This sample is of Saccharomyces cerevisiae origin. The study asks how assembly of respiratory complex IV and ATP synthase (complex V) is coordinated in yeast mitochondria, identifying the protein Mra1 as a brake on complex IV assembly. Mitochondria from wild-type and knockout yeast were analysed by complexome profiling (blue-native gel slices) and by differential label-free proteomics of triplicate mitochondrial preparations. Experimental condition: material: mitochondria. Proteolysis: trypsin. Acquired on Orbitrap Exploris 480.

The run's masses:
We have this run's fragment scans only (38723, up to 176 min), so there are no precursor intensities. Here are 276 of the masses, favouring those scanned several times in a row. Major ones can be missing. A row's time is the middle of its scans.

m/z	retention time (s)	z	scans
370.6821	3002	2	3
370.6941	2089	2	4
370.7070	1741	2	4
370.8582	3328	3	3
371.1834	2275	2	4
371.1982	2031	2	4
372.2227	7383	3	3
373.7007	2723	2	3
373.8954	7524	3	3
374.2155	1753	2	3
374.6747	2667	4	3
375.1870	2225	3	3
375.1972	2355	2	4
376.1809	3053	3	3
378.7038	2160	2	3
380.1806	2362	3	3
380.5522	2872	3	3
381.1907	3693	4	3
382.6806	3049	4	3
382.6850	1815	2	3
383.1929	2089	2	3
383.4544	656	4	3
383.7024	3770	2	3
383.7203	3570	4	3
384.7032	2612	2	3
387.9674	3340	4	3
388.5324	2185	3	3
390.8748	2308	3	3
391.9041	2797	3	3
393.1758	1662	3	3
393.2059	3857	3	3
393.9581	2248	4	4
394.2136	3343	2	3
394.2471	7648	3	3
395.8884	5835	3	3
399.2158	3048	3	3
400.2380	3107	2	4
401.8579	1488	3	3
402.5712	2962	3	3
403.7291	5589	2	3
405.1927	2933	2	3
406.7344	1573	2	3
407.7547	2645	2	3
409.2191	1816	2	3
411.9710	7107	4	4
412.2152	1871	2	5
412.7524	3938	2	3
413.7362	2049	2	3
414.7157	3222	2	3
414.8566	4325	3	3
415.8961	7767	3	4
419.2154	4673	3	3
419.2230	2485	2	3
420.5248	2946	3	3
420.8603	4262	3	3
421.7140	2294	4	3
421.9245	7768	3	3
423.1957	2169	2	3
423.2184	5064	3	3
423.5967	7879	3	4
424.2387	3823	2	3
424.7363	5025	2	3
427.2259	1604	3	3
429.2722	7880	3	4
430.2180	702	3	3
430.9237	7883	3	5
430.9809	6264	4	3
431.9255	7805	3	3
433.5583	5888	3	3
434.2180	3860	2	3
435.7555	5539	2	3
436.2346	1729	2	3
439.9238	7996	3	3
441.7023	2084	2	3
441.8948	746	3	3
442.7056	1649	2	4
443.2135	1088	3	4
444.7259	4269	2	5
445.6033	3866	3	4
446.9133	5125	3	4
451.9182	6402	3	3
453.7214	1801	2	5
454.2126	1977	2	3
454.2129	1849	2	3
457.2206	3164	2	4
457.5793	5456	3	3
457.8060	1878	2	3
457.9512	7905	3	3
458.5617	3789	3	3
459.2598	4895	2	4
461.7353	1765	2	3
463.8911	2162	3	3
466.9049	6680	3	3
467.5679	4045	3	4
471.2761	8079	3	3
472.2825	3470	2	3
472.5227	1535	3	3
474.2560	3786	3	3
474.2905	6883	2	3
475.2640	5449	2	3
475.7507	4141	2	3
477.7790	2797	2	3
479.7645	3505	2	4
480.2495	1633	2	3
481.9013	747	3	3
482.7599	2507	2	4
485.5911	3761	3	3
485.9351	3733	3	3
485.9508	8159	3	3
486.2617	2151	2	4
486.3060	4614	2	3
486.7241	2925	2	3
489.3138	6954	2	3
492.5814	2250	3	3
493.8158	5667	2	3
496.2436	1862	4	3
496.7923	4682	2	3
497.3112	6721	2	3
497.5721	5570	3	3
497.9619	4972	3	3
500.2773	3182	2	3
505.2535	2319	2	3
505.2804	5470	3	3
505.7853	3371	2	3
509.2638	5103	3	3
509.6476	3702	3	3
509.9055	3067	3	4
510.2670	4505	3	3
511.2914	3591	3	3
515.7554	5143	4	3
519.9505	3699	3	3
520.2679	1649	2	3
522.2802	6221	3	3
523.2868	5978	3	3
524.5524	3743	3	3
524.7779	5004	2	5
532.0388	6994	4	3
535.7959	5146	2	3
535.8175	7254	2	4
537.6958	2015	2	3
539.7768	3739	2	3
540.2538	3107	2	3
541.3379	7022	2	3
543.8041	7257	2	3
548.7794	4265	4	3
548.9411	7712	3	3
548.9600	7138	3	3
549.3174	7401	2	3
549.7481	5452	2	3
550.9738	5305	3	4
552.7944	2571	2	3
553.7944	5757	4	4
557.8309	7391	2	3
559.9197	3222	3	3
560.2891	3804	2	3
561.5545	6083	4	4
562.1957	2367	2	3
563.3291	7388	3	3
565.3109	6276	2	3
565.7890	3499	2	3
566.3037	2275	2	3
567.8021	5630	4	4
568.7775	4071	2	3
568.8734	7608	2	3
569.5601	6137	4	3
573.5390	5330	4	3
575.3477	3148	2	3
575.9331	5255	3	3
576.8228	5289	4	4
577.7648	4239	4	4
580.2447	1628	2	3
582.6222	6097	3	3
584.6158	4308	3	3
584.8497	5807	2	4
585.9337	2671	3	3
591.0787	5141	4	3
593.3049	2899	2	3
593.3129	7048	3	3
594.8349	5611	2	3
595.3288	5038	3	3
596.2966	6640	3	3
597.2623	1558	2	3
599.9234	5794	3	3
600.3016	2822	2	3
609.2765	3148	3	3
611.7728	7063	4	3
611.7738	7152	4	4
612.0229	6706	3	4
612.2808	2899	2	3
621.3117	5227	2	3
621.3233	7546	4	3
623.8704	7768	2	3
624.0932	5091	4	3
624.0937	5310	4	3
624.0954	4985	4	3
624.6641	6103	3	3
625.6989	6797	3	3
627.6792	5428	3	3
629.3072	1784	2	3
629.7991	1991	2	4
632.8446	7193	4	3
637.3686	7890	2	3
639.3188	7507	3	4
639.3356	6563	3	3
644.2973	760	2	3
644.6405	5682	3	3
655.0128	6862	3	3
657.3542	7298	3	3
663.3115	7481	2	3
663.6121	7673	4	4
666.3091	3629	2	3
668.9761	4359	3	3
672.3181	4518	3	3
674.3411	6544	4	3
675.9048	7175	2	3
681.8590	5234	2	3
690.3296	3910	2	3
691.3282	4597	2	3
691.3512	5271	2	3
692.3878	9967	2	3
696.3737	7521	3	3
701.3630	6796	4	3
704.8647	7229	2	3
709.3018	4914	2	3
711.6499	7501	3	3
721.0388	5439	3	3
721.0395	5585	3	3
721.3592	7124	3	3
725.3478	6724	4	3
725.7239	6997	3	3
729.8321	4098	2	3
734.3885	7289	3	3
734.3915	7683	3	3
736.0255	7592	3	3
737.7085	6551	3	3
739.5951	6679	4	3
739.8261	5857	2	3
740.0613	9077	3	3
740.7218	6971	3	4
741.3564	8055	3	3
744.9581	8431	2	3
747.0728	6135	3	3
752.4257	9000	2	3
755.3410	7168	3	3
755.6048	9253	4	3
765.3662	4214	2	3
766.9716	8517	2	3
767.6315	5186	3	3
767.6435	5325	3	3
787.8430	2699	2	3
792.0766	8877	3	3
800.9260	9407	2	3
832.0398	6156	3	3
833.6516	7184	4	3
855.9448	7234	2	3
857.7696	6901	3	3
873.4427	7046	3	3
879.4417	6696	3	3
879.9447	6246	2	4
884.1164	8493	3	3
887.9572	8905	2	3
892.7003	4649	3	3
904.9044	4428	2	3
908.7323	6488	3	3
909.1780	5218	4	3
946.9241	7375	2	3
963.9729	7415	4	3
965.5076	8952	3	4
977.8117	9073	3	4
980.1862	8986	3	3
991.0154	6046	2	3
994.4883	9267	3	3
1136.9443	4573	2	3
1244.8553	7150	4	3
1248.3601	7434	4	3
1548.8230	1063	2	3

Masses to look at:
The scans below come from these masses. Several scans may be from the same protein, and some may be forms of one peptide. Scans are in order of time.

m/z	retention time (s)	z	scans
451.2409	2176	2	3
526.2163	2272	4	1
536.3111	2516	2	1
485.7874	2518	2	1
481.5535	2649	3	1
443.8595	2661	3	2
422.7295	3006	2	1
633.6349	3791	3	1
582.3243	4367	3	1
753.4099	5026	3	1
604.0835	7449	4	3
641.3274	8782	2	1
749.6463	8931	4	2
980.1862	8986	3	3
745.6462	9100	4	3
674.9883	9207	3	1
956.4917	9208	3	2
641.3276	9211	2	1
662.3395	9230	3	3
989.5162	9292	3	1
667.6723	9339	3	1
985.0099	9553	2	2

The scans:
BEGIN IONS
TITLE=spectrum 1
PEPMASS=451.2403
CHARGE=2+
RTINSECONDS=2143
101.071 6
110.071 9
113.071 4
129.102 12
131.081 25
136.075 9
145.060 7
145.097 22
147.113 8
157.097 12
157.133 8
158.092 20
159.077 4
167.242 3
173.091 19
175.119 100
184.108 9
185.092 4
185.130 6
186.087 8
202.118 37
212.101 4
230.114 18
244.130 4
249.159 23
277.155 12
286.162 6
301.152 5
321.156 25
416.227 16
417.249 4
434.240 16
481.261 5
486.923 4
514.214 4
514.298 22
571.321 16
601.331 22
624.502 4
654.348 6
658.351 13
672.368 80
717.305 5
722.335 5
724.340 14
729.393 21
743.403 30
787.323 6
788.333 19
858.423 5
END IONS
Peaks accounted for:
- y1+, 175.119
- y3+, 417.249
- y4+, 514.298
- y5+, 601.331
- y6+, 672.368
- y7+, 743.403
- b1+, 159.077
- b2+, 230.114
- b3+, 301.152
- y1-NH3+, 158.092
- b2-H2O+, 212.101
- a1+, 131.081
- a2+, 202.118
- internal-SP-CO, 157.097
- internal-SP, 185.092
Best hit: (+57.02)-TAASPIER [80%]; alternatively something else [20%]
From: ADP,ATP carrier protein 2 (PET9, P18239) (or a close relative), if the peptide is right

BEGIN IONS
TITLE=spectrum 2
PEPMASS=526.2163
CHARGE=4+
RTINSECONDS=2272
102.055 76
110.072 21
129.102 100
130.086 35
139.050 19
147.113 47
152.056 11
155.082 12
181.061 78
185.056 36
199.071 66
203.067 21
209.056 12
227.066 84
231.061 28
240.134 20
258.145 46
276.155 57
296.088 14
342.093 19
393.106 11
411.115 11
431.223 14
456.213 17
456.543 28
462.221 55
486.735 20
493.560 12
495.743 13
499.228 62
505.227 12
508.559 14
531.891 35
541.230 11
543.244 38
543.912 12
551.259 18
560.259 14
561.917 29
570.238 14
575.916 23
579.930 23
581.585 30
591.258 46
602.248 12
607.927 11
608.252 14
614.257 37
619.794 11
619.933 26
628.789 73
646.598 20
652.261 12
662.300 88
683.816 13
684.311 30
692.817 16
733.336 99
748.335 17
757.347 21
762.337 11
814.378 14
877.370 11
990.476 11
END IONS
Peaks accounted for:
- y1+, 147.113
- y2+, 276.155
- y4+, 462.221
- y5+, 591.258
- y6+, 662.300
- y7+, 733.336
- y8++, 431.223
- y9+, 990.476
- y9++, 495.743
- y10++, 560.259
- y11++, 628.789
- y12++, 692.817
- y13++, 757.347
- y13+++, 505.227
- y14++, 814.378
- y14+++, 543.244
- y15+++, 581.585
- y16+++, 619.933
- y1-H2O+, 129.102
- y1-NH3+, 130.086
- y2-H2O+, 258.145
- y9-H2O++, 486.735
- y10-H2O++, 551.259
- y11-H2O++, 619.794
- y12-H2O++, 683.816
- y12-NH3++, 684.311
- y13-H2O++, 748.335
- b2-H2O+, 227.066
- b3-H2O+, 342.093
- a1+, 102.055
- internal-DD-CO, 203.067
- internal-DD, 231.061
- imm. H, 110.072
Best hit: EDDDNEQHEEKAAEGEEK [99%]
From: Cytochrome b-c1 complex subunit 6, mitochondrial (QCR6, P00127)

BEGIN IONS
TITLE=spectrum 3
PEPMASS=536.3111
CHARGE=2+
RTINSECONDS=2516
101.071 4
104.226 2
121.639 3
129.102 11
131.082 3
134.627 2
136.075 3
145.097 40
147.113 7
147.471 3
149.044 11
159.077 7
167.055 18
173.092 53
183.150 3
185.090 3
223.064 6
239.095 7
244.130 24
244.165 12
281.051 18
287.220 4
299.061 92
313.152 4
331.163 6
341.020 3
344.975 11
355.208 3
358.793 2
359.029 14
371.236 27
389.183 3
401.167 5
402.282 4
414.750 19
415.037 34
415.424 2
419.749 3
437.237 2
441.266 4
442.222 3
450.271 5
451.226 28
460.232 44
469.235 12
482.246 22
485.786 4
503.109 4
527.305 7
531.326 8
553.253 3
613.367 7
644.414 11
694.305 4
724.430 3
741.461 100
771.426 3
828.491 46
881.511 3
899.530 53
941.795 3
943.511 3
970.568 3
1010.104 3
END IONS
Peaks accounted for:
- y1+, 147.113
- y3+, 402.282
- y4+, 531.326
- y5+, 644.414
- y6+, 741.461
- y6++, 371.236
- y7+, 828.491
- y7++, 414.750
- y8+, 899.530
- y8++, 450.271
- y9+, 970.568
- y9++, 485.786
- b2+, 173.092
- b3+, 244.130
- b4+, 331.163
- y1-H2O+, 129.102
- y6-NH3+, 724.430
- y8-H2O++, 441.266
- b4-H2O+, 313.152
- a2+, 145.097
- p-H2O++, 527.305
- internal-AS-CO, 131.082
- internal-AS, 159.077
Best hit: TAASPIERVK [99%]
From: ADP,ATP carrier protein 2 (PET9, P18239) (or a close relative)

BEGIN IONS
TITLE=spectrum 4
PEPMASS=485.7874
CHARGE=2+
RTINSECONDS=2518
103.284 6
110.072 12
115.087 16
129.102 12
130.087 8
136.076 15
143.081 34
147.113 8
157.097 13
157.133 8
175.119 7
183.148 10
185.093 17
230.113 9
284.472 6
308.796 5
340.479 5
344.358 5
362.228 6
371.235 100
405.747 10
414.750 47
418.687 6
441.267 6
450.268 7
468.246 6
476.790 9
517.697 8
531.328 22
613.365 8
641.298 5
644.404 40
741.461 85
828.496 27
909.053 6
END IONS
Relative to scan 3, this peptide measures about 101.05 Da lighter. The peaks in common include scan 3's y1+, y4+, y5+, y6+, y6++, y7+, y7++ and y8++. Moved by the same mass: scan 3's b3+ to 143.081 (b2+ here), b4+ to 230.113 (b3+ here).
Peaks accounted for:
- y1+, 147.113
- y4+, 531.328
- y5+, 644.404
- y6+, 741.461
- y6++, 371.235
- y7+, 828.496
- y7++, 414.750
- y8++, 450.268
- b2+, 143.081
- b3+, 230.113
- y1-H2O+, 129.102
- y1-NH3+, 130.087
- y6-H2O++, 362.228
- y7-H2O++, 405.747
- y8-H2O++, 441.267
- a2+, 115.087
- p-H2O++, 476.790
- internal-SP-CO, 157.097
- internal-SP, 185.093
Best hit: AASPIERVK [99%]
From: ADP,ATP carrier protein 2 (PET9, P18239) (or a close relative)

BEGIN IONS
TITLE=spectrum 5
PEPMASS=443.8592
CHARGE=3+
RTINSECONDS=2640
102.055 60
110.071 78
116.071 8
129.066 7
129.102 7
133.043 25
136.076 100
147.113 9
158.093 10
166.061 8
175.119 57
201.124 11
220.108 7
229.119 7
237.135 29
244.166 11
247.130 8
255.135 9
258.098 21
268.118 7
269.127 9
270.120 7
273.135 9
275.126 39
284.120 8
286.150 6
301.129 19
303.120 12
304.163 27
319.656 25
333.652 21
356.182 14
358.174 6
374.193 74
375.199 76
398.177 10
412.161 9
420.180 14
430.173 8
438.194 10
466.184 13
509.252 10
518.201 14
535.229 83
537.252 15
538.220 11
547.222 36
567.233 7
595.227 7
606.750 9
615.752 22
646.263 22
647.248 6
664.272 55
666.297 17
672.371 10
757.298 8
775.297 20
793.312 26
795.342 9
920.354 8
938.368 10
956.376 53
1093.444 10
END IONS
Peaks accounted for:
- y1+, 175.119
- y2+, 304.163
- y3+, 375.199
- y4+, 535.229
- y4++, 268.118
- y5+, 664.272
- y6+, 793.312
- y7+, 956.376
- y8+, 1093.444
- y8++, 547.222
- y9++, 615.752
- b2+, 237.135
- b3+, 374.193
- b4+, 537.252
- b5+, 666.297
- b5++, 333.652
- b6+, 795.342
- b6++, 398.177
- y1-NH3+, 158.093
- y2-H2O+, 286.150
- y3-NH3+, 358.174
- y4-NH3+, 518.201
- y5-H2O+, 646.263
- y5-NH3+, 647.248
- y6-H2O+, 775.297
- y7-H2O+, 938.368
- y8-H2O++, 538.220
- y9-H2O++, 606.750
- b3-H2O+, 356.182
- internal-HH-CO, 247.130
- internal-HY-CO, 273.135
- internal-HH, 275.126
- internal-HY, 301.129
- internal-HYE-H2O, 412.161
- internal-HYE, 430.173
- internal-HHYE, 567.233
- imm. E, 102.055
- imm. H, 110.071
- imm. C(cam), 133.043
- imm. Y, 136.076
Best hit: VHHYEEC(+57.02)AER [99%]
From: Cytochrome b-c1 complex subunit 6, mitochondrial (QCR6, P00127)

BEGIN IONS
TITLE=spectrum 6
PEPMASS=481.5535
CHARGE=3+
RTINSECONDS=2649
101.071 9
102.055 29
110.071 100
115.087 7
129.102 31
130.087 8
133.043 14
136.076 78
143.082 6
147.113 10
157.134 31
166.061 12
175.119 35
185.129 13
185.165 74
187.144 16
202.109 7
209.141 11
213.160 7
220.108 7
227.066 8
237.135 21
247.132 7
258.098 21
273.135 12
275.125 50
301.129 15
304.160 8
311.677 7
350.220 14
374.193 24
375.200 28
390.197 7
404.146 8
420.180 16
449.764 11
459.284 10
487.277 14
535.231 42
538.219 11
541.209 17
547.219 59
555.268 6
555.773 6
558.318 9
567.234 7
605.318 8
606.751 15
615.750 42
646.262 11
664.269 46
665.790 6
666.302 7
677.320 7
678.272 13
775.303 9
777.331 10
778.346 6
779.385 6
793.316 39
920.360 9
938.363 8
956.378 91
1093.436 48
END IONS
Against scan 5, this peptide measures about 113.08 Da heavier. Recurring here: that scan's y3+, y4+, y5+, y6+, y7+, y8+, y8++ and y9++. Moved by the same mass, divided by the ion's charge: that scan's b2+ to 350.220 (b3+ here), b3+ to 487.277 (b4+ here), b5+ to 779.385 (b6+ here), b5++ to 390.197 (b6++ here).
Peaks accounted for:
- y1+, 175.119
- y2+, 304.160
- y3+, 375.200
- y4+, 535.231
- y5+, 664.269
- y6+, 793.316
- y7+, 956.378
- y8+, 1093.436
- y8++, 547.219
- y9++, 615.750
- b2+, 213.160
- b3+, 350.220
- b4+, 487.277
- b6+, 779.385
- b6++, 390.197
- y5-H2O+, 646.262
- y6-H2O+, 775.303
- y7-H2O+, 938.363
- y8-H2O++, 538.219
- y9-H2O++, 606.751
- a2+, 185.165
- a4+, 459.284
- internal-VH-CO, 209.141
- internal-VH, 237.135
- internal-HH-CO, 247.132
- internal-HY-CO, 273.135
- internal-HH, 275.125
- internal-HY, 301.129
- internal-VHH, 374.193
- internal-HHYE, 567.234
- imm. E, 102.055
- imm. H, 110.071
- imm. C(cam), 133.043
- imm. Y, 136.076
Best hit: LVHHYEEC(+57.02)AER [99%]
From: Cytochrome b-c1 complex subunit 6, mitochondrial (QCR6, P00127)

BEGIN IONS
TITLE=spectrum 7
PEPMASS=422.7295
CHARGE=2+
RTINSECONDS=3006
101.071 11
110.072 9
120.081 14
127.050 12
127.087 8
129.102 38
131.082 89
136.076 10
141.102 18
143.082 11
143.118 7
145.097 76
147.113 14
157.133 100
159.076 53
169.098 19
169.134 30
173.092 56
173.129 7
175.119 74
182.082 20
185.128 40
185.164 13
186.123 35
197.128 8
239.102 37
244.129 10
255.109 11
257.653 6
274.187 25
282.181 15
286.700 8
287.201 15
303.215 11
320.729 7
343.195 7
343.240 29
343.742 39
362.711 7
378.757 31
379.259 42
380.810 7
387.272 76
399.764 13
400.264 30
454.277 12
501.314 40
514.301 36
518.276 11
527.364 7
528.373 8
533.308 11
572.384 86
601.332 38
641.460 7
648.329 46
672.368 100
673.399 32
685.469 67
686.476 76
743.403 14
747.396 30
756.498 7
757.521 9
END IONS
Compared with scan 3, the neutral mass is about 227.16 Da lighter. Recurring here: scan 3's b2+ and b3+. Moved by the same mass, divided by the ion's charge: scan 3's y3+ to 175.119 (y1+ here), y6+ to 514.301 (y4+ here), y6++ to 257.653 (y4++ here), y7+ to 601.332 (y5+ here), y8+ to 672.368 (y6+ here).
Peaks accounted for:
- y1+, 175.119
- y4+, 514.301
- y4++, 257.653
- y5+, 601.332
- y6+, 672.368
- y7+, 743.403
- b2+, 173.092
- b3+, 244.129
- a2+, 145.097
Best hit: TAASPIER [98%]
From: ADP,ATP carrier protein 2 (PET9, P18239) (or a close relative)

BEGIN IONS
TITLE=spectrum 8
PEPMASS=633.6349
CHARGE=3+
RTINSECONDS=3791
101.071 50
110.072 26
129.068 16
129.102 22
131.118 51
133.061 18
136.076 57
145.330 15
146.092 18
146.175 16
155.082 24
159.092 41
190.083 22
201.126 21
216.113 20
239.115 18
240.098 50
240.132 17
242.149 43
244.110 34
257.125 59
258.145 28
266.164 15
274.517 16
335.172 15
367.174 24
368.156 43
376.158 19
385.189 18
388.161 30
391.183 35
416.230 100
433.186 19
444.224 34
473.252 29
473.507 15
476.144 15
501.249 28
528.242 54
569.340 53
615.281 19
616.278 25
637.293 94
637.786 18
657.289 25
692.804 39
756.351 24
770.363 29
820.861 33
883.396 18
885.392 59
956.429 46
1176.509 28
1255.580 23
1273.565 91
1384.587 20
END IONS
Peaks accounted for:
- y3+, 391.183
- y4+, 528.242
- y5+, 657.289
- y6+, 770.363
- y7+, 885.392
- y8+, 956.429
- y10+, 1176.509
- y11+, 1273.565
- y11++, 637.293
- b2+, 242.149
- y11-H2O+, 1255.580
- y12-NH3+, 1384.587
- y12-NH3++, 692.804
- y13-H2O++, 756.351
- y14-NH3++, 820.861
- imm. Q, 101.071
- imm. H, 110.072
- imm. Y, 136.076
Best hit: IQQQQPGYADLEHKED [99%]
From: Cytochrome b-c1 complex subunit 6, mitochondrial (QCR6, P00127)

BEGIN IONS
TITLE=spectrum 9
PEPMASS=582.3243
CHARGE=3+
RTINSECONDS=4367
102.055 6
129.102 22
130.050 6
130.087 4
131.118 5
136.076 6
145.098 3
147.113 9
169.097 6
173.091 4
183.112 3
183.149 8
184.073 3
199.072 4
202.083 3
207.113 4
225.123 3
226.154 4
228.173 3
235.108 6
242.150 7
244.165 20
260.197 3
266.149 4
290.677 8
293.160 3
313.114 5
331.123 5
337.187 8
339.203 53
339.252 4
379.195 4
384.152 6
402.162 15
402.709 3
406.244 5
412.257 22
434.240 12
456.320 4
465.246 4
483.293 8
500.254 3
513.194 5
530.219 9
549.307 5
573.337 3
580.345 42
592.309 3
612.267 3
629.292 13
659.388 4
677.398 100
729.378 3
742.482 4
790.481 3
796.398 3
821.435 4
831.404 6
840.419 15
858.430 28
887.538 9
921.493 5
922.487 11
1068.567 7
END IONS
Peaks accounted for:
- y1+, 147.113
- y2+, 244.165
- y4+, 412.257
- y5+, 483.293
- y5++, 242.150
- y6+, 580.345
- y6++, 290.677
- y7+, 677.398
- y7++, 339.203
- y8+, 790.481
- y9+, 887.538
- b1+, 130.050
- b3+, 331.123
- b4+, 402.162
- b5+, 530.219
- b6+, 629.292
- b7++, 379.195
- b8+, 858.430
- b10+, 1068.567
- y1-H2O+, 129.102
- y1-NH3+, 130.087
- y2-H2O+, 226.154
- b2-H2O+, 199.072
- b3-H2O+, 313.114
- b4-H2O+, 384.152
- b5-NH3+, 513.194
- b6-NH3+, 612.267
- b8-H2O+, 840.419
- a1+, 102.055
- internal-PA, 169.097
- internal-SN-H2O, 184.073
- internal-SN, 202.083
- internal-VK, 228.173
- internal-PPA, 266.149
- internal-PAPA, 337.187
- internal-PPAPA, 434.240
- internal-PLPPAP, 573.337
Best hit: (+42.01)-SSNAQVKTPLPPAPAPK [99%]
From: ADP,ATP carrier protein 2 (PET9, P18239)

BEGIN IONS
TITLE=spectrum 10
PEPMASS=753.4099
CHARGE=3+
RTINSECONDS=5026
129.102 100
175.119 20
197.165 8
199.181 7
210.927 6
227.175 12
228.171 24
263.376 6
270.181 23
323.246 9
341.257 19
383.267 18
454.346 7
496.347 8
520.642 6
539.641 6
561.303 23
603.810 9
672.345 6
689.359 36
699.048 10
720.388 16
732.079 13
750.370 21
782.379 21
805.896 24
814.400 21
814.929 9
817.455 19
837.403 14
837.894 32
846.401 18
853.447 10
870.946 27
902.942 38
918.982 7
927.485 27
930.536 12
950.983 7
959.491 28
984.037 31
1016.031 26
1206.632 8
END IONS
Peaks accounted for:
- y1+, 175.119
- y5+, 561.303
- y6+, 689.359
- y7+, 817.455
- y8+, 930.536
- y10+, 1206.632
- y10++, 603.810
- y13++, 782.379
- y14++, 846.401
- y15++, 902.942
- y16++, 959.491
- y17++, 1016.031
- y18+++, 720.388
- b2+, 228.171
- b3+, 341.257
- b4+, 454.346
- y14-H2O++, 837.403
- y14-NH3++, 837.894
- y15-CH4SO++, 870.946
- y16-CH4SO++, 927.485
- y16-NH3++, 950.983
- y17-CH4SO++, 984.037
- b3-H2O+, 323.246
- p-CH4SO+++, 732.079
- internal-LL-CO, 199.181
- internal-LL, 227.175
Best hit: VKLLIQNQDEM(+15.99)LKQGTLDR [99%]
From: ADP,ATP carrier protein 2 (PET9, P18239)

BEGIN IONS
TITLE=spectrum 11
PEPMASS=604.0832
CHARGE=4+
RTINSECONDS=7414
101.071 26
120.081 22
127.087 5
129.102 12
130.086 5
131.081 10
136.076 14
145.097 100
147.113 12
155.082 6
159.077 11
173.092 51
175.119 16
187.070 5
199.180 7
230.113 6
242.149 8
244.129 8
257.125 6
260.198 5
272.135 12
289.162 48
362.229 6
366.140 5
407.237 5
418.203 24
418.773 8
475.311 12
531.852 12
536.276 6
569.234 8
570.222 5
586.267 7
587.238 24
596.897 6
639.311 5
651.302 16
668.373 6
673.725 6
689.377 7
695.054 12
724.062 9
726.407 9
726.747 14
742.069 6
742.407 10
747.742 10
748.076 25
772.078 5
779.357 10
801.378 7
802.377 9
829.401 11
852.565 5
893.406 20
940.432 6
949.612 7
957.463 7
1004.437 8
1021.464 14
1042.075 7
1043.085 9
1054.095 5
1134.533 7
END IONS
Peaks accounted for:
- y1+, 147.113
- y2+, 260.198
- y3+, 407.237
- y4+, 536.276
- y5+, 651.302
- y6+, 779.357
- y7+, 893.406
- y8+, 1021.464
- y9+, 1134.533
- y17++, 1042.075
- y17+++, 695.054
- y18+++, 724.062
- y19+++, 747.742
- b2+, 173.092
- b3+, 244.129
- y1-H2O+, 129.102
- y1-NH3+, 130.086
- y7-CH4SO+, 829.401
- y8-CH4SO+, 957.463
- y8-NH3+, 1004.437
- b2-H2O+, 155.082
- a2+, 145.097
- internal-AAS, 230.113
- imm. Q, 101.071
- y19+++ isotope, 748.076
Best hit: TAASPIERVKLLIQNQDEM(+15.99)LK [50%]; alternatively TAASPIERVKILIQNQDEM(+15.99)IK [50%]
From: ADP,ATP carrier protein 2 (PET9, P18239) (or a close relative)

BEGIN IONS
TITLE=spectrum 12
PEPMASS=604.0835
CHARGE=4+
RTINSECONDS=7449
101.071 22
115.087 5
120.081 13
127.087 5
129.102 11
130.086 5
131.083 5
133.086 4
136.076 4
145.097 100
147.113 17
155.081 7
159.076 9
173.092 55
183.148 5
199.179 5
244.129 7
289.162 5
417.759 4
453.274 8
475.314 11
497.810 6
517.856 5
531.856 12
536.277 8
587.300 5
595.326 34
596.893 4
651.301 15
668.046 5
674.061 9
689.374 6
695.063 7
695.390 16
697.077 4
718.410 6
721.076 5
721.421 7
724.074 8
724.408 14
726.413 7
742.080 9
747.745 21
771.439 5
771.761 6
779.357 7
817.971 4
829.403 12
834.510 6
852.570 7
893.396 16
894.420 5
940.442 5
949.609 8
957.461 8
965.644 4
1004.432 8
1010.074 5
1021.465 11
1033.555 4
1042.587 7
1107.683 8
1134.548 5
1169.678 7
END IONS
Peaks accounted for:
- y1+, 147.113
- y4+, 536.277
- y5+, 651.301
- y6+, 779.357
- y7+, 893.396
- y8+, 1021.465
- y9+, 1134.548
- y17+++, 695.063
- y18+++, 724.074
- y19+++, 747.745
- y20+++, 771.439
- b2+, 173.092
- b3+, 244.129
- b15++, 817.971
- y1-H2O+, 129.102
- y1-NH3+, 130.086
- y5-CH4SO+, 587.300
- y7-CH4SO+, 829.403
- y8-CH4SO+, 957.461
- y8-NH3+, 1004.432
- y17-NH3++, 1033.555
- b2-H2O+, 155.081
- a2+, 145.097
- internal-AS-CO, 131.083
- internal-AS, 159.076
- imm. Q, 101.071
- y18+++ isotope, 724.408
Best hit: TAASPIERVKLLIQNQDEM(+15.99)LK [50%]; alternatively TAASPIERVKILIQNQDEM(+15.99)IK [50%]
From: ADP,ATP carrier protein 2 (PET9, P18239) (or a close relative)

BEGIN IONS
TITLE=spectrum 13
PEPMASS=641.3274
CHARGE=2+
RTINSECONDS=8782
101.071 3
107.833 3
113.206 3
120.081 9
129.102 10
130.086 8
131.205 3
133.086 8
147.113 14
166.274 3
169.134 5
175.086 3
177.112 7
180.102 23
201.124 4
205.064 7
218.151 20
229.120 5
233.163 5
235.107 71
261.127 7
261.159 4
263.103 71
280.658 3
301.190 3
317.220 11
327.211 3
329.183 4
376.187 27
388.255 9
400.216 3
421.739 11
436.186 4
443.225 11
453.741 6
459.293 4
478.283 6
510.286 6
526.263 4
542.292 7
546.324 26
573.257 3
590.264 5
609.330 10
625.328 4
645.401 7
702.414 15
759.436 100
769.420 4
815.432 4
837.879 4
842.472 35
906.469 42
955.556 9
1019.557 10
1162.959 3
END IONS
Peaks accounted for:
- y1+, 147.113
- y2+, 218.151
- y3+, 317.220
- y4+, 388.255
- y5+, 459.293
- y6+, 546.324
- y7+, 645.401
- y8+, 702.414
- y9+, 759.436
- y10+, 906.469
- y10++, 453.741
- y11+, 1019.557
- y11++, 510.286
- b2+, 263.103
- b3+, 376.187
- y1-H2O+, 129.102
- y1-NH3+, 130.086
- y2-NH3+, 201.124
- y10-CH4SO+, 842.472
- y10-CH4SO++, 421.739
- y11-CH4SO+, 955.556
- y11-CH4SO++, 478.283
- a2+, 235.107
- p-CH4SO++, 609.330
- internal-M(+15.99)G, 205.064
- internal-FL-CO, 233.163
- internal-LM(+15.99), 261.127
- internal-FL, 261.159
- internal-VSAA, 329.183
- imm. F, 120.081
Best hit: DFLM(+15.99)GGVSAAVAK [99%]
From: ADP,ATP carrier protein 2 (PET9, P18239)

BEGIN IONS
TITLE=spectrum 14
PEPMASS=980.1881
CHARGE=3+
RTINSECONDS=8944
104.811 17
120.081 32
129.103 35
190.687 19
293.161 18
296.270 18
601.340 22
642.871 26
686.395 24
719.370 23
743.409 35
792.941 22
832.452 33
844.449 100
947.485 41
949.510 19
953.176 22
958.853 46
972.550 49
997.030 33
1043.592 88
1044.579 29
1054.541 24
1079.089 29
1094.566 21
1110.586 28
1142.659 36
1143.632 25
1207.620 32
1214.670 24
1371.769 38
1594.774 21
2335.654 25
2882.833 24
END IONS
Peaks accounted for:
- y5+, 601.340
- y7+, 743.409
- y8+, 844.449
- y9+, 972.550
- y10+, 1043.592
- y11+, 1142.659
- y13++, 642.871
- y14+, 1371.769
- y14++, 686.395
- y17++, 792.941
- y22++, 1110.586
- b6+, 719.370
- b7+, 832.452
- b8+, 947.485
- b9+, 1094.566
- b10+, 1207.620
- p-CH4SO+++, 958.853
- imm. F, 120.081
Best hit: KESNFLIDFLM(+15.99)GGVSAAVAKTAASPIER [90%]
From: ADP,ATP carrier protein 2 (PET9, P18239)

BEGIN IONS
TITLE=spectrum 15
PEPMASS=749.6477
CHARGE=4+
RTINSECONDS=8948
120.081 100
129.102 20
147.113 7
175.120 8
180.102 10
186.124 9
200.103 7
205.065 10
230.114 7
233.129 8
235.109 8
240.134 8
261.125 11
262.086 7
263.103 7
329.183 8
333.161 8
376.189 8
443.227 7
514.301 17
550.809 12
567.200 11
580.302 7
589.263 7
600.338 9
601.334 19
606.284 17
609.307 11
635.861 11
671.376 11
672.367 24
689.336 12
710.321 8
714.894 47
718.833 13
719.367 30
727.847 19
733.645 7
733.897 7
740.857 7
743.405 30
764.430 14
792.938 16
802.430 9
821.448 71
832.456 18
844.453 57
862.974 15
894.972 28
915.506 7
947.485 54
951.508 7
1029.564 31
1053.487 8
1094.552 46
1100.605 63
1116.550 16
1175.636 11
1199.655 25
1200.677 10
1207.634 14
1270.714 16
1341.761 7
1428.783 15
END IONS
Against scan 14, the neutral mass is about 57.02 Da heavier. The peaks in common include scan 14's b6+, b7+, b8+, b9+, b10+, y5+, y7+ and y8+. Shifted by that mass, divided by the ion's charge: scan 14's y9+ to 1029.564, y10+ to 1100.605, y13++ to 671.376, y14+ to 1428.783, y14++ to 714.894.
Peaks accounted for:
- y1+, 175.120
- y4+, 514.301
- y5+, 601.334
- y6+, 672.367
- y7+, 743.405
- y8+, 844.453
- y9+, 1029.564
- y10+, 1100.605
- y10++, 550.809
- y11++, 600.338
- y12+, 1270.714
- y12++, 635.861
- y13+, 1341.761
- y13++, 671.376
- y14+, 1428.783
- y14++, 714.894
- y15++, 764.430
- y16++, 792.938
- y17++, 821.448
- y18++, 894.972
- y19++, 951.508
- b4++, 230.114
- b5+, 606.284
- b6+, 719.367
- b7+, 832.456
- b8+, 947.485
- b9+, 1094.552
- b10+, 1207.634
- y18-CH4SO++, 862.974
- b2-H2O+, 240.134
- b5-NH3+, 589.263
- p-CH4SO++++, 733.645
- internal-M(+15.99)G, 205.065
- internal-DF-CO, 235.109
- internal-LM(+15.99), 261.125
- internal-M(+15.99)GG, 262.086
- internal-DF, 263.103
- internal-VSAA, 329.183
- internal-IDF, 376.189
- imm. F, 120.081
- p-CH4SO++++ isotope, 733.897
Best hit: KESNFLIDFLM(+15.99)GGVSAAVAK(+57.02)TAASPIER [90%]
From: ADP,ATP carrier protein 2 (PET9, P18239)

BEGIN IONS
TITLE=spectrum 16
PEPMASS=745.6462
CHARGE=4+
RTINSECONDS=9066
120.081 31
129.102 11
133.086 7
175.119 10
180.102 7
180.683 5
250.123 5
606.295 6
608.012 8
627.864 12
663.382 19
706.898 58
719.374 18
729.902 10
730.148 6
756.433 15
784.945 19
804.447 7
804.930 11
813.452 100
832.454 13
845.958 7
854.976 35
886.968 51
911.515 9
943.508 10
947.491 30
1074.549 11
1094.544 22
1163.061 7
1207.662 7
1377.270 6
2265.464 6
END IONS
Peaks accounted for:
- y1+, 175.119
- y18++, 886.968
- y19++, 943.508
- y21++, 1074.549
- b5+, 606.295
- b6+, 719.374
- b7+, 832.454
- b8+, 947.491
- b9+, 1094.544
- imm. F, 120.081
Best hit: KESNFLIDFLMGGVSAAVAK(+57.02)TAASPIER [30%]; alternatively something else [70%]
From: ADP,ATP carrier protein 2 (PET9, P18239), if the peptide is right

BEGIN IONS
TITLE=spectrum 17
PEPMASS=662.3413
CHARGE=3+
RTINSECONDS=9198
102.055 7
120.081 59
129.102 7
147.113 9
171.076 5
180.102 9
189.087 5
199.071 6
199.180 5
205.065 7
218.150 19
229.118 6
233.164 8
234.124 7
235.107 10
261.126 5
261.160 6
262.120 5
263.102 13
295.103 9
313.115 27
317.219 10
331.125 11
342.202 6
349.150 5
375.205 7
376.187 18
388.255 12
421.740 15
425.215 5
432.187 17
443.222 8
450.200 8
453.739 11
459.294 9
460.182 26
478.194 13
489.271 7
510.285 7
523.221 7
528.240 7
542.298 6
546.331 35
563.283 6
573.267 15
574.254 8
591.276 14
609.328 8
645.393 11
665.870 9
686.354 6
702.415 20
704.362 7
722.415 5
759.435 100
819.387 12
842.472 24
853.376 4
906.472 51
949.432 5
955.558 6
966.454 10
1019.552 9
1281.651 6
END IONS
Compared with scan 13, the neutral mass is about 703.36 Da heavier. Shared peaks include that scan's y5+, y7+, y8+, y9+, y10+, y10++, y11+ and y11++. Moved by the same mass: scan 13's b2+ to 966.454 (b8+ here).
Peaks accounted for:
- y1+, 147.113
- y2+, 218.150
- y3+, 317.219
- y4+, 388.255
- y5+, 459.294
- y7+, 645.393
- y8+, 702.415
- y9+, 759.435
- y10+, 906.472
- y10++, 453.739
- y11+, 1019.552
- y11++, 510.285
- y13+, 1281.651
- b3+, 331.125
- b4+, 478.194
- b5+, 591.276
- b6+, 704.362
- b7+, 819.387
- b8+, 966.454
- y1-H2O+, 129.102
- y10-CH4SO+, 842.472
- y10-CH4SO++, 421.740
- y11-CH4SO+, 955.558
- b2-H2O+, 199.071
- b3-H2O+, 313.115
- b4-H2O+, 460.182
- b5-H2O+, 573.267
- b5-NH3+, 574.254
- b6-H2O+, 686.354
- b8-NH3+, 949.432
- a1+, 102.055
- a2+, 189.087
- a4+, 450.200
- a5+, 563.283
- internal-M(+15.99)G, 205.065
- internal-ID, 229.118
- internal-FL-CO, 233.164
- internal-NF-CO, 234.124
- internal-DF-CO, 235.107
- internal-LM(+15.99), 261.126
- internal-FL, 261.160
- internal-NF, 262.120
- internal-DF, 263.102
- internal-LID, 342.202
- internal-SNF, 349.150
- internal-NFL, 375.205
- internal-IDF, 376.187
- internal-FLID, 489.271
- internal-DFLM(+15.99), 523.221
- imm. F, 120.081
Best hit: ESNFLIDFLM(+15.99)GGVSAAVAK [99%]
From: ADP,ATP carrier protein 2 (PET9, P18239)

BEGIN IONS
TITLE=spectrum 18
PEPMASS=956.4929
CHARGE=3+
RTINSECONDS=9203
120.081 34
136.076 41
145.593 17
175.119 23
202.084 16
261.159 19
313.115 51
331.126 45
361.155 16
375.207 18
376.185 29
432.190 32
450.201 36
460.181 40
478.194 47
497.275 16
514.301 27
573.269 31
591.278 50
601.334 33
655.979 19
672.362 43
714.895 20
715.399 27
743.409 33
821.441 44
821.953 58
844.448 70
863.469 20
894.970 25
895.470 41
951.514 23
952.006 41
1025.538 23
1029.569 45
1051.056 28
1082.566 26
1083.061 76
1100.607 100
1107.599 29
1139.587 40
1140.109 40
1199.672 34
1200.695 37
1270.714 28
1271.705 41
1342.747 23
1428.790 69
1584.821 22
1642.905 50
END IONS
Against scan 14, the neutral mass is about 71.09 Da lighter. Shared peaks include that scan's y5+, y7+ and y8+.
Peaks accounted for:
- y1+, 175.119
- y4+, 514.301
- y5+, 601.334
- y6+, 672.362
- y7+, 743.409
- y8+, 844.448
- y9+, 1029.569
- y10+, 1100.607
- y11+, 1199.672
- y12+, 1270.714
- y14+, 1428.790
- y14++, 714.895
- y17++, 821.441
- y18++, 894.970
- y19++, 951.514
- y21++, 1082.566
- b3+, 331.126
- b4+, 478.194
- b5+, 591.278
- y4-NH3+, 497.275
- b3-H2O+, 313.115
- b4-H2O+, 460.181
- b5-H2O+, 573.269
- a4+, 450.201
- internal-SN, 202.084
- internal-FL, 261.159
- internal-M(+15.99)GGV, 361.155
- internal-IDF, 376.185
- imm. F, 120.081
- y14++ isotope, 715.399
- y18++ isotope, 895.470
Best hit: ESNFLIDFLM(+15.99)GGVSAAVAK(+57.02)TAASPIER [90%]
From: ADP,ATP carrier protein 2 (PET9, P18239)

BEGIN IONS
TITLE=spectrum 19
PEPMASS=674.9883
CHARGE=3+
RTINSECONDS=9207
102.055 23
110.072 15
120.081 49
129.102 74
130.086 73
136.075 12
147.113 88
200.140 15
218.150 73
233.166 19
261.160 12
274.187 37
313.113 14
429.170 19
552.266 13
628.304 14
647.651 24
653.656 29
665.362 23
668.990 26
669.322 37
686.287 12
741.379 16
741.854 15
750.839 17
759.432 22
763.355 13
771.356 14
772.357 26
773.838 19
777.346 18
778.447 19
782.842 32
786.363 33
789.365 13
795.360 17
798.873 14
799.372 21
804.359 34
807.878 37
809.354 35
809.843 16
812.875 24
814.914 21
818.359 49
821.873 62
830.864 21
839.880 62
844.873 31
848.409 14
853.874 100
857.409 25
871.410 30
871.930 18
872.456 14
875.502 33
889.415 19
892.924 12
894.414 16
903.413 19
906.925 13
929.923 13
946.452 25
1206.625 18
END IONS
Peaks accounted for:
- y1+, 147.113
- y2+, 218.150
- y9+, 759.432
- y1-H2O+, 129.102
- y1-NH3+, 130.086
- y2-H2O+, 200.140
- b3-H2O+, 313.113
- a1+, 102.055
- p-CH4SO+++, 653.656
- p-H2O+++, 668.990
- p-NH3+++, 669.322
- imm. F, 120.081
Best hit: ESNFLIDFLM(+15.99)GGVSAAVAK with a calcium ion in place of two protons (+37.947 Da); the site is not settled [40%]; alternatively something else [60%]
From: ADP,ATP carrier protein 2 (PET9, P18239), if the peptide is right

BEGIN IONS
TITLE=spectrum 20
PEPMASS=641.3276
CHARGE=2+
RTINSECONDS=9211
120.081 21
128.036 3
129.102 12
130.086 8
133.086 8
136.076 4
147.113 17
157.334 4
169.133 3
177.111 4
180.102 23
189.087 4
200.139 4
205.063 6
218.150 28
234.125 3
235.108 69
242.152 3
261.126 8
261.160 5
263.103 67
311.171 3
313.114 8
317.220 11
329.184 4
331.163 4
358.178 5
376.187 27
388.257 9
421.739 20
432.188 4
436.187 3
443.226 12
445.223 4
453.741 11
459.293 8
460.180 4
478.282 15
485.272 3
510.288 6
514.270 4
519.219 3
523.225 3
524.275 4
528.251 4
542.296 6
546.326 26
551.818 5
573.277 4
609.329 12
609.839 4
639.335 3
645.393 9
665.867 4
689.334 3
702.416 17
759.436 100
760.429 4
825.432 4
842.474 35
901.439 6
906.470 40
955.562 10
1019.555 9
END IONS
Same precursor as scan 13, but 7 min later. The peaks in common include that scan's y6+, y7+, y8+, y9+, y10+, y10++, y11+ and y11++.
Peaks accounted for:
- y1+, 147.113
- y2+, 218.150
- y3+, 317.220
- y4+, 388.257
- y5+, 459.293
- y6+, 546.326
- y7+, 645.393
- y8+, 702.416
- y9+, 759.436
- y10+, 906.470
- y10++, 453.741
- y11+, 1019.555
- y11++, 510.288
- b2+, 263.103
- b3+, 376.187
- b4+, 523.225
- y1-H2O+, 129.102
- y1-NH3+, 130.086
- y2-H2O+, 200.139
- y10-CH4SO+, 842.474
- y10-CH4SO++, 421.739
- y10-NH3++, 445.223
- y11-CH4SO+, 955.562
- y11-CH4SO++, 478.282
- b3-H2O+, 358.178
- b10-CH4SO+, 901.439
- a2+, 235.108
- p-CH4SO++, 609.329
- internal-M(+15.99)G, 205.063
- internal-AAV, 242.152
- internal-LM(+15.99), 261.126
- internal-FL, 261.160
- internal-VSAA, 329.184
- imm. F, 120.081
Best hit: DFLM(+15.99)GGVSAAVAK [99%]
From: ADP,ATP carrier protein 2 (PET9, P18239)

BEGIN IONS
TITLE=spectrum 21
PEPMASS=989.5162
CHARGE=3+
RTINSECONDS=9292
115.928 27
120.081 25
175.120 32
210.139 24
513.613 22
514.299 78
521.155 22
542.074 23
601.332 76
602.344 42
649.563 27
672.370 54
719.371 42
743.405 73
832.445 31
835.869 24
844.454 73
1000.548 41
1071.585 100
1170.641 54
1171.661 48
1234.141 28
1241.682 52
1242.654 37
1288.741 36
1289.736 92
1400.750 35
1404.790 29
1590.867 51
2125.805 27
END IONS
Peaks accounted for:
- y1+, 175.120
- y4+, 514.299
- y5+, 601.332
- y6+, 672.370
- y7+, 743.405
- y8+, 844.454
- y9+, 1000.548
- y10+, 1071.585
- y11+, 1170.641
- y12+, 1241.682
- b6+, 719.371
- b7+, 832.445
- imm. F, 120.081
Best hit: KESNFLIDFLM(+15.99)GGVSAAVAK(+27.99)TAASPIER [40%]; alternatively something else [60%]
From: ADP,ATP carrier protein 2 (PET9, P18239), if the peptide is right

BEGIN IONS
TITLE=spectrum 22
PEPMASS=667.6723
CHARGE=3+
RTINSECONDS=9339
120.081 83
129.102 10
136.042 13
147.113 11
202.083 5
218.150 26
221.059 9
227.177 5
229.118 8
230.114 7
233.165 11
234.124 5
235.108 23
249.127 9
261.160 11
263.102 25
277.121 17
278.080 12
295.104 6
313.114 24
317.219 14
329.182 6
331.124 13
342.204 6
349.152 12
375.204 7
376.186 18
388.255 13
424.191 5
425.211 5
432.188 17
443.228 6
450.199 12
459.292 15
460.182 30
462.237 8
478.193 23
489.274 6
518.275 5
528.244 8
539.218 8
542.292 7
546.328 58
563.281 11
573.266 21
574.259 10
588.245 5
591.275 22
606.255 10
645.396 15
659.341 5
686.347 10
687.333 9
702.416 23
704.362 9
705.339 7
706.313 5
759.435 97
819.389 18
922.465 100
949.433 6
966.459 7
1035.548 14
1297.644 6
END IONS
Compared with scan 17, this peptide measures about 15.99 Da heavier. Shared peaks include that scan's y1+, y2+, y3+, y4+, y5+, y7+, y8+ and y9+. Shifted by that mass, divided by the ion's charge: scan 17's y10+ to 922.465, y11+ to 1035.548, y11++ to 518.275, y13+ to 1297.644.
Peaks accounted for:
- y1+, 147.113
- y2+, 218.150
- y3+, 317.219
- y4+, 388.255
- y5+, 459.292
- y6+, 546.328
- y7+, 645.396
- y8+, 702.416
- y9+, 759.435
- y10+, 922.465
- y11+, 1035.548
- y11++, 518.275
- y13+, 1297.644
- b3+, 331.124
- b4+, 478.193
- b5+, 591.275
- b6+, 704.362
- b7+, 819.389
- b8+, 966.459
- y1-H2O+, 129.102
- b3-H2O+, 313.114
- b4-H2O+, 460.182
- b5-H2O+, 573.266
- b5-NH3+, 574.259
- b6-H2O+, 686.347
- b6-NH3+, 687.333
- b8-NH3+, 949.433
- a4+, 450.199
- a5+, 563.281
- internal-SN, 202.083
- internal-M(+31.99)G, 221.059
- internal-LI, 227.177
- internal-ID, 229.118
- internal-SAA, 230.114
- internal-FL-CO, 233.165
- internal-DF-CO, 235.108
- internal-LM(+31.99)-CO, 249.127
- internal-FL, 261.160
- internal-DF, 263.102
- internal-LM(+31.99), 277.121
- internal-M(+31.99)GG, 278.080
- internal-VSAA, 329.182
- internal-LID, 342.204
- internal-SNF, 349.152
- internal-NFL, 375.204
- internal-IDF, 376.186
- internal-FLM(+31.99), 424.191
- internal-SNFL, 462.237
- internal-FLID, 489.274
- internal-DFLM(+31.99), 539.218
- imm. F, 120.081
Best hit: ESNFLIDFLM(+31.99)GGVSAAVAK [90%]
From: ADP,ATP carrier protein 2 (PET9, P18239)

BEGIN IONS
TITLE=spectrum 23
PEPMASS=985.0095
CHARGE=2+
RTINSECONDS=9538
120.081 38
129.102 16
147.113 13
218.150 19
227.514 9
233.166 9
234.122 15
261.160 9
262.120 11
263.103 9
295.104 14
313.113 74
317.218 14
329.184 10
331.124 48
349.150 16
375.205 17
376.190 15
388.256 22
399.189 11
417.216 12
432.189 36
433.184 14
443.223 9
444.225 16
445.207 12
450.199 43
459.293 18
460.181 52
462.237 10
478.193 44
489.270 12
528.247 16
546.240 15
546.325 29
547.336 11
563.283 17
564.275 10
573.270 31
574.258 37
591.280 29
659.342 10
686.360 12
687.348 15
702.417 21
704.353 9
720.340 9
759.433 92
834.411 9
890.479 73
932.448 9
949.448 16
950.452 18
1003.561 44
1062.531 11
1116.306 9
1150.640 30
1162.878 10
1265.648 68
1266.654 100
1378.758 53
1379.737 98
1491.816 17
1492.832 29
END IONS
Relative to scan 17, the neutral mass is about 16.00 Da lighter. Shared peaks include that scan's b6+, y1+, y2+, y3+, y4+, y5+, y8+ and y9+. Shifted by that mass: that scan's y10+ to 890.479, y11+ to 1003.561, y13+ to 1265.648.
Peaks accounted for:
- y1+, 147.113
- y2+, 218.150
- y3+, 317.218
- y4+, 388.256
- y5+, 459.293
- y6+, 546.325
- y8+, 702.417
- y9+, 759.433
- y10+, 890.479
- y11+, 1003.561
- y12+, 1150.640
- y13+, 1265.648
- y14+, 1378.758
- y15+, 1491.816
- b3+, 331.124
- b4+, 478.193
- b5+, 591.280
- b6+, 704.353
- y1-H2O+, 129.102
- b3-H2O+, 313.113
- b4-H2O+, 460.181
- b5-H2O+, 573.270
- b5-NH3+, 574.258
- b6-H2O+, 686.360
- b9-NH3+, 1062.531
- a4+, 450.199
- a5+, 563.283
- internal-FL-CO, 233.166
- internal-NF-CO, 234.122
- internal-FL, 261.160
- internal-NF, 262.120
- internal-DF, 263.103
- internal-VSAA, 329.184
- internal-SNF, 349.150
- internal-NFL, 375.205
- internal-IDF, 376.190
- internal-SNFL, 462.237
- internal-FLID, 489.270
- imm. F, 120.081
- y13+ isotope, 1266.654
- y15+ isotope, 1492.832
Best hit: ESNFLIDFLMGGVSAAVAK [99%]
From: ADP,ATP carrier protein 2 (PET9, P18239)

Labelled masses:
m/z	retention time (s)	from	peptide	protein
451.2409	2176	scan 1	(+57.02)-TAASPIER (uncertain)	PET9 (or a close relative), if the peptide is right
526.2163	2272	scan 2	EDDDNEQHEEKAAEGEEK	QCR6
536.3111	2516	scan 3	TAASPIERVK	PET9 (or a close relative)
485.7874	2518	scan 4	AASPIERVK	PET9 (or a close relative)
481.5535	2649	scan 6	LVHHYEEC(+57.02)AER	QCR6
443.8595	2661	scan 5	VHHYEEC(+57.02)AER	QCR6
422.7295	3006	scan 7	TAASPIER	PET9 (or a close relative)
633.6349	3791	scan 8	IQQQQPGYADLEHKED	QCR6
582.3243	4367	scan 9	(+42.01)-SSNAQVKTPLPPAPAPK	PET9
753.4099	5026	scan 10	VKLLIQNQDEM(+15.99)LKQGTLDR	PET9
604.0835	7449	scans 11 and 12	TAASPIERVKLLIQNQDEM(+15.99)LK (I or L uncertain)	PET9 (or a close relative)
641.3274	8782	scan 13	DFLM(+15.99)GGVSAAVAK	PET9
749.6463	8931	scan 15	KESNFLIDFLM(+15.99)GGVSAAVAK(+57.02)TAASPIER	PET9
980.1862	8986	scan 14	KESNFLIDFLM(+15.99)GGVSAAVAKTAASPIER	PET9
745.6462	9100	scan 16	KESNFLIDFLMGGVSAAVAK(+57.02)TAASPIER (only a guess)	PET9, if the peptide is right
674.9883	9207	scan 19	ESNFLIDFLM(+15.99)GGVSAAVAK with a calcium ion in place of two protons (+37.947 Da) (unlocalised) (only a guess)	PET9, if the peptide is right
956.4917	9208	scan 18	ESNFLIDFLM(+15.99)GGVSAAVAK(+57.02)TAASPIER	PET9
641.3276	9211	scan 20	DFLM(+15.99)GGVSAAVAK	PET9
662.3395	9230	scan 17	ESNFLIDFLM(+15.99)GGVSAAVAK	PET9
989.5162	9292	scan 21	KESNFLIDFLM(+15.99)GGVSAAVAK(+27.99)TAASPIER (only a guess)	PET9, if the peptide is right
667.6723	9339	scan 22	ESNFLIDFLM(+31.99)GGVSAAVAK	PET9
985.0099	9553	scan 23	ESNFLIDFLMGGVSAAVAK	PET9

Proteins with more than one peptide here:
- Scans 2, 5, 6 and 8: 4 peptides of Cytochrome b-c1 complex subunit 6, mitochondrial (QCR6, P00127). These scans cover residues 26-43, 94-104 and 107-122 of its 147 residues.
- Scans 3, 4, 7, 9, 10, 11, 12, 13, 14, 15, 17, 18, 20, 22 and 23: 10 peptides of ADP,ATP carrier protein 2 (PET9, P18239). These scans cover residues 2-65 of its 318 residues. 4 of the peptides could also come from a close relative. Scans 1, 16, 19 and 21 may belong here too.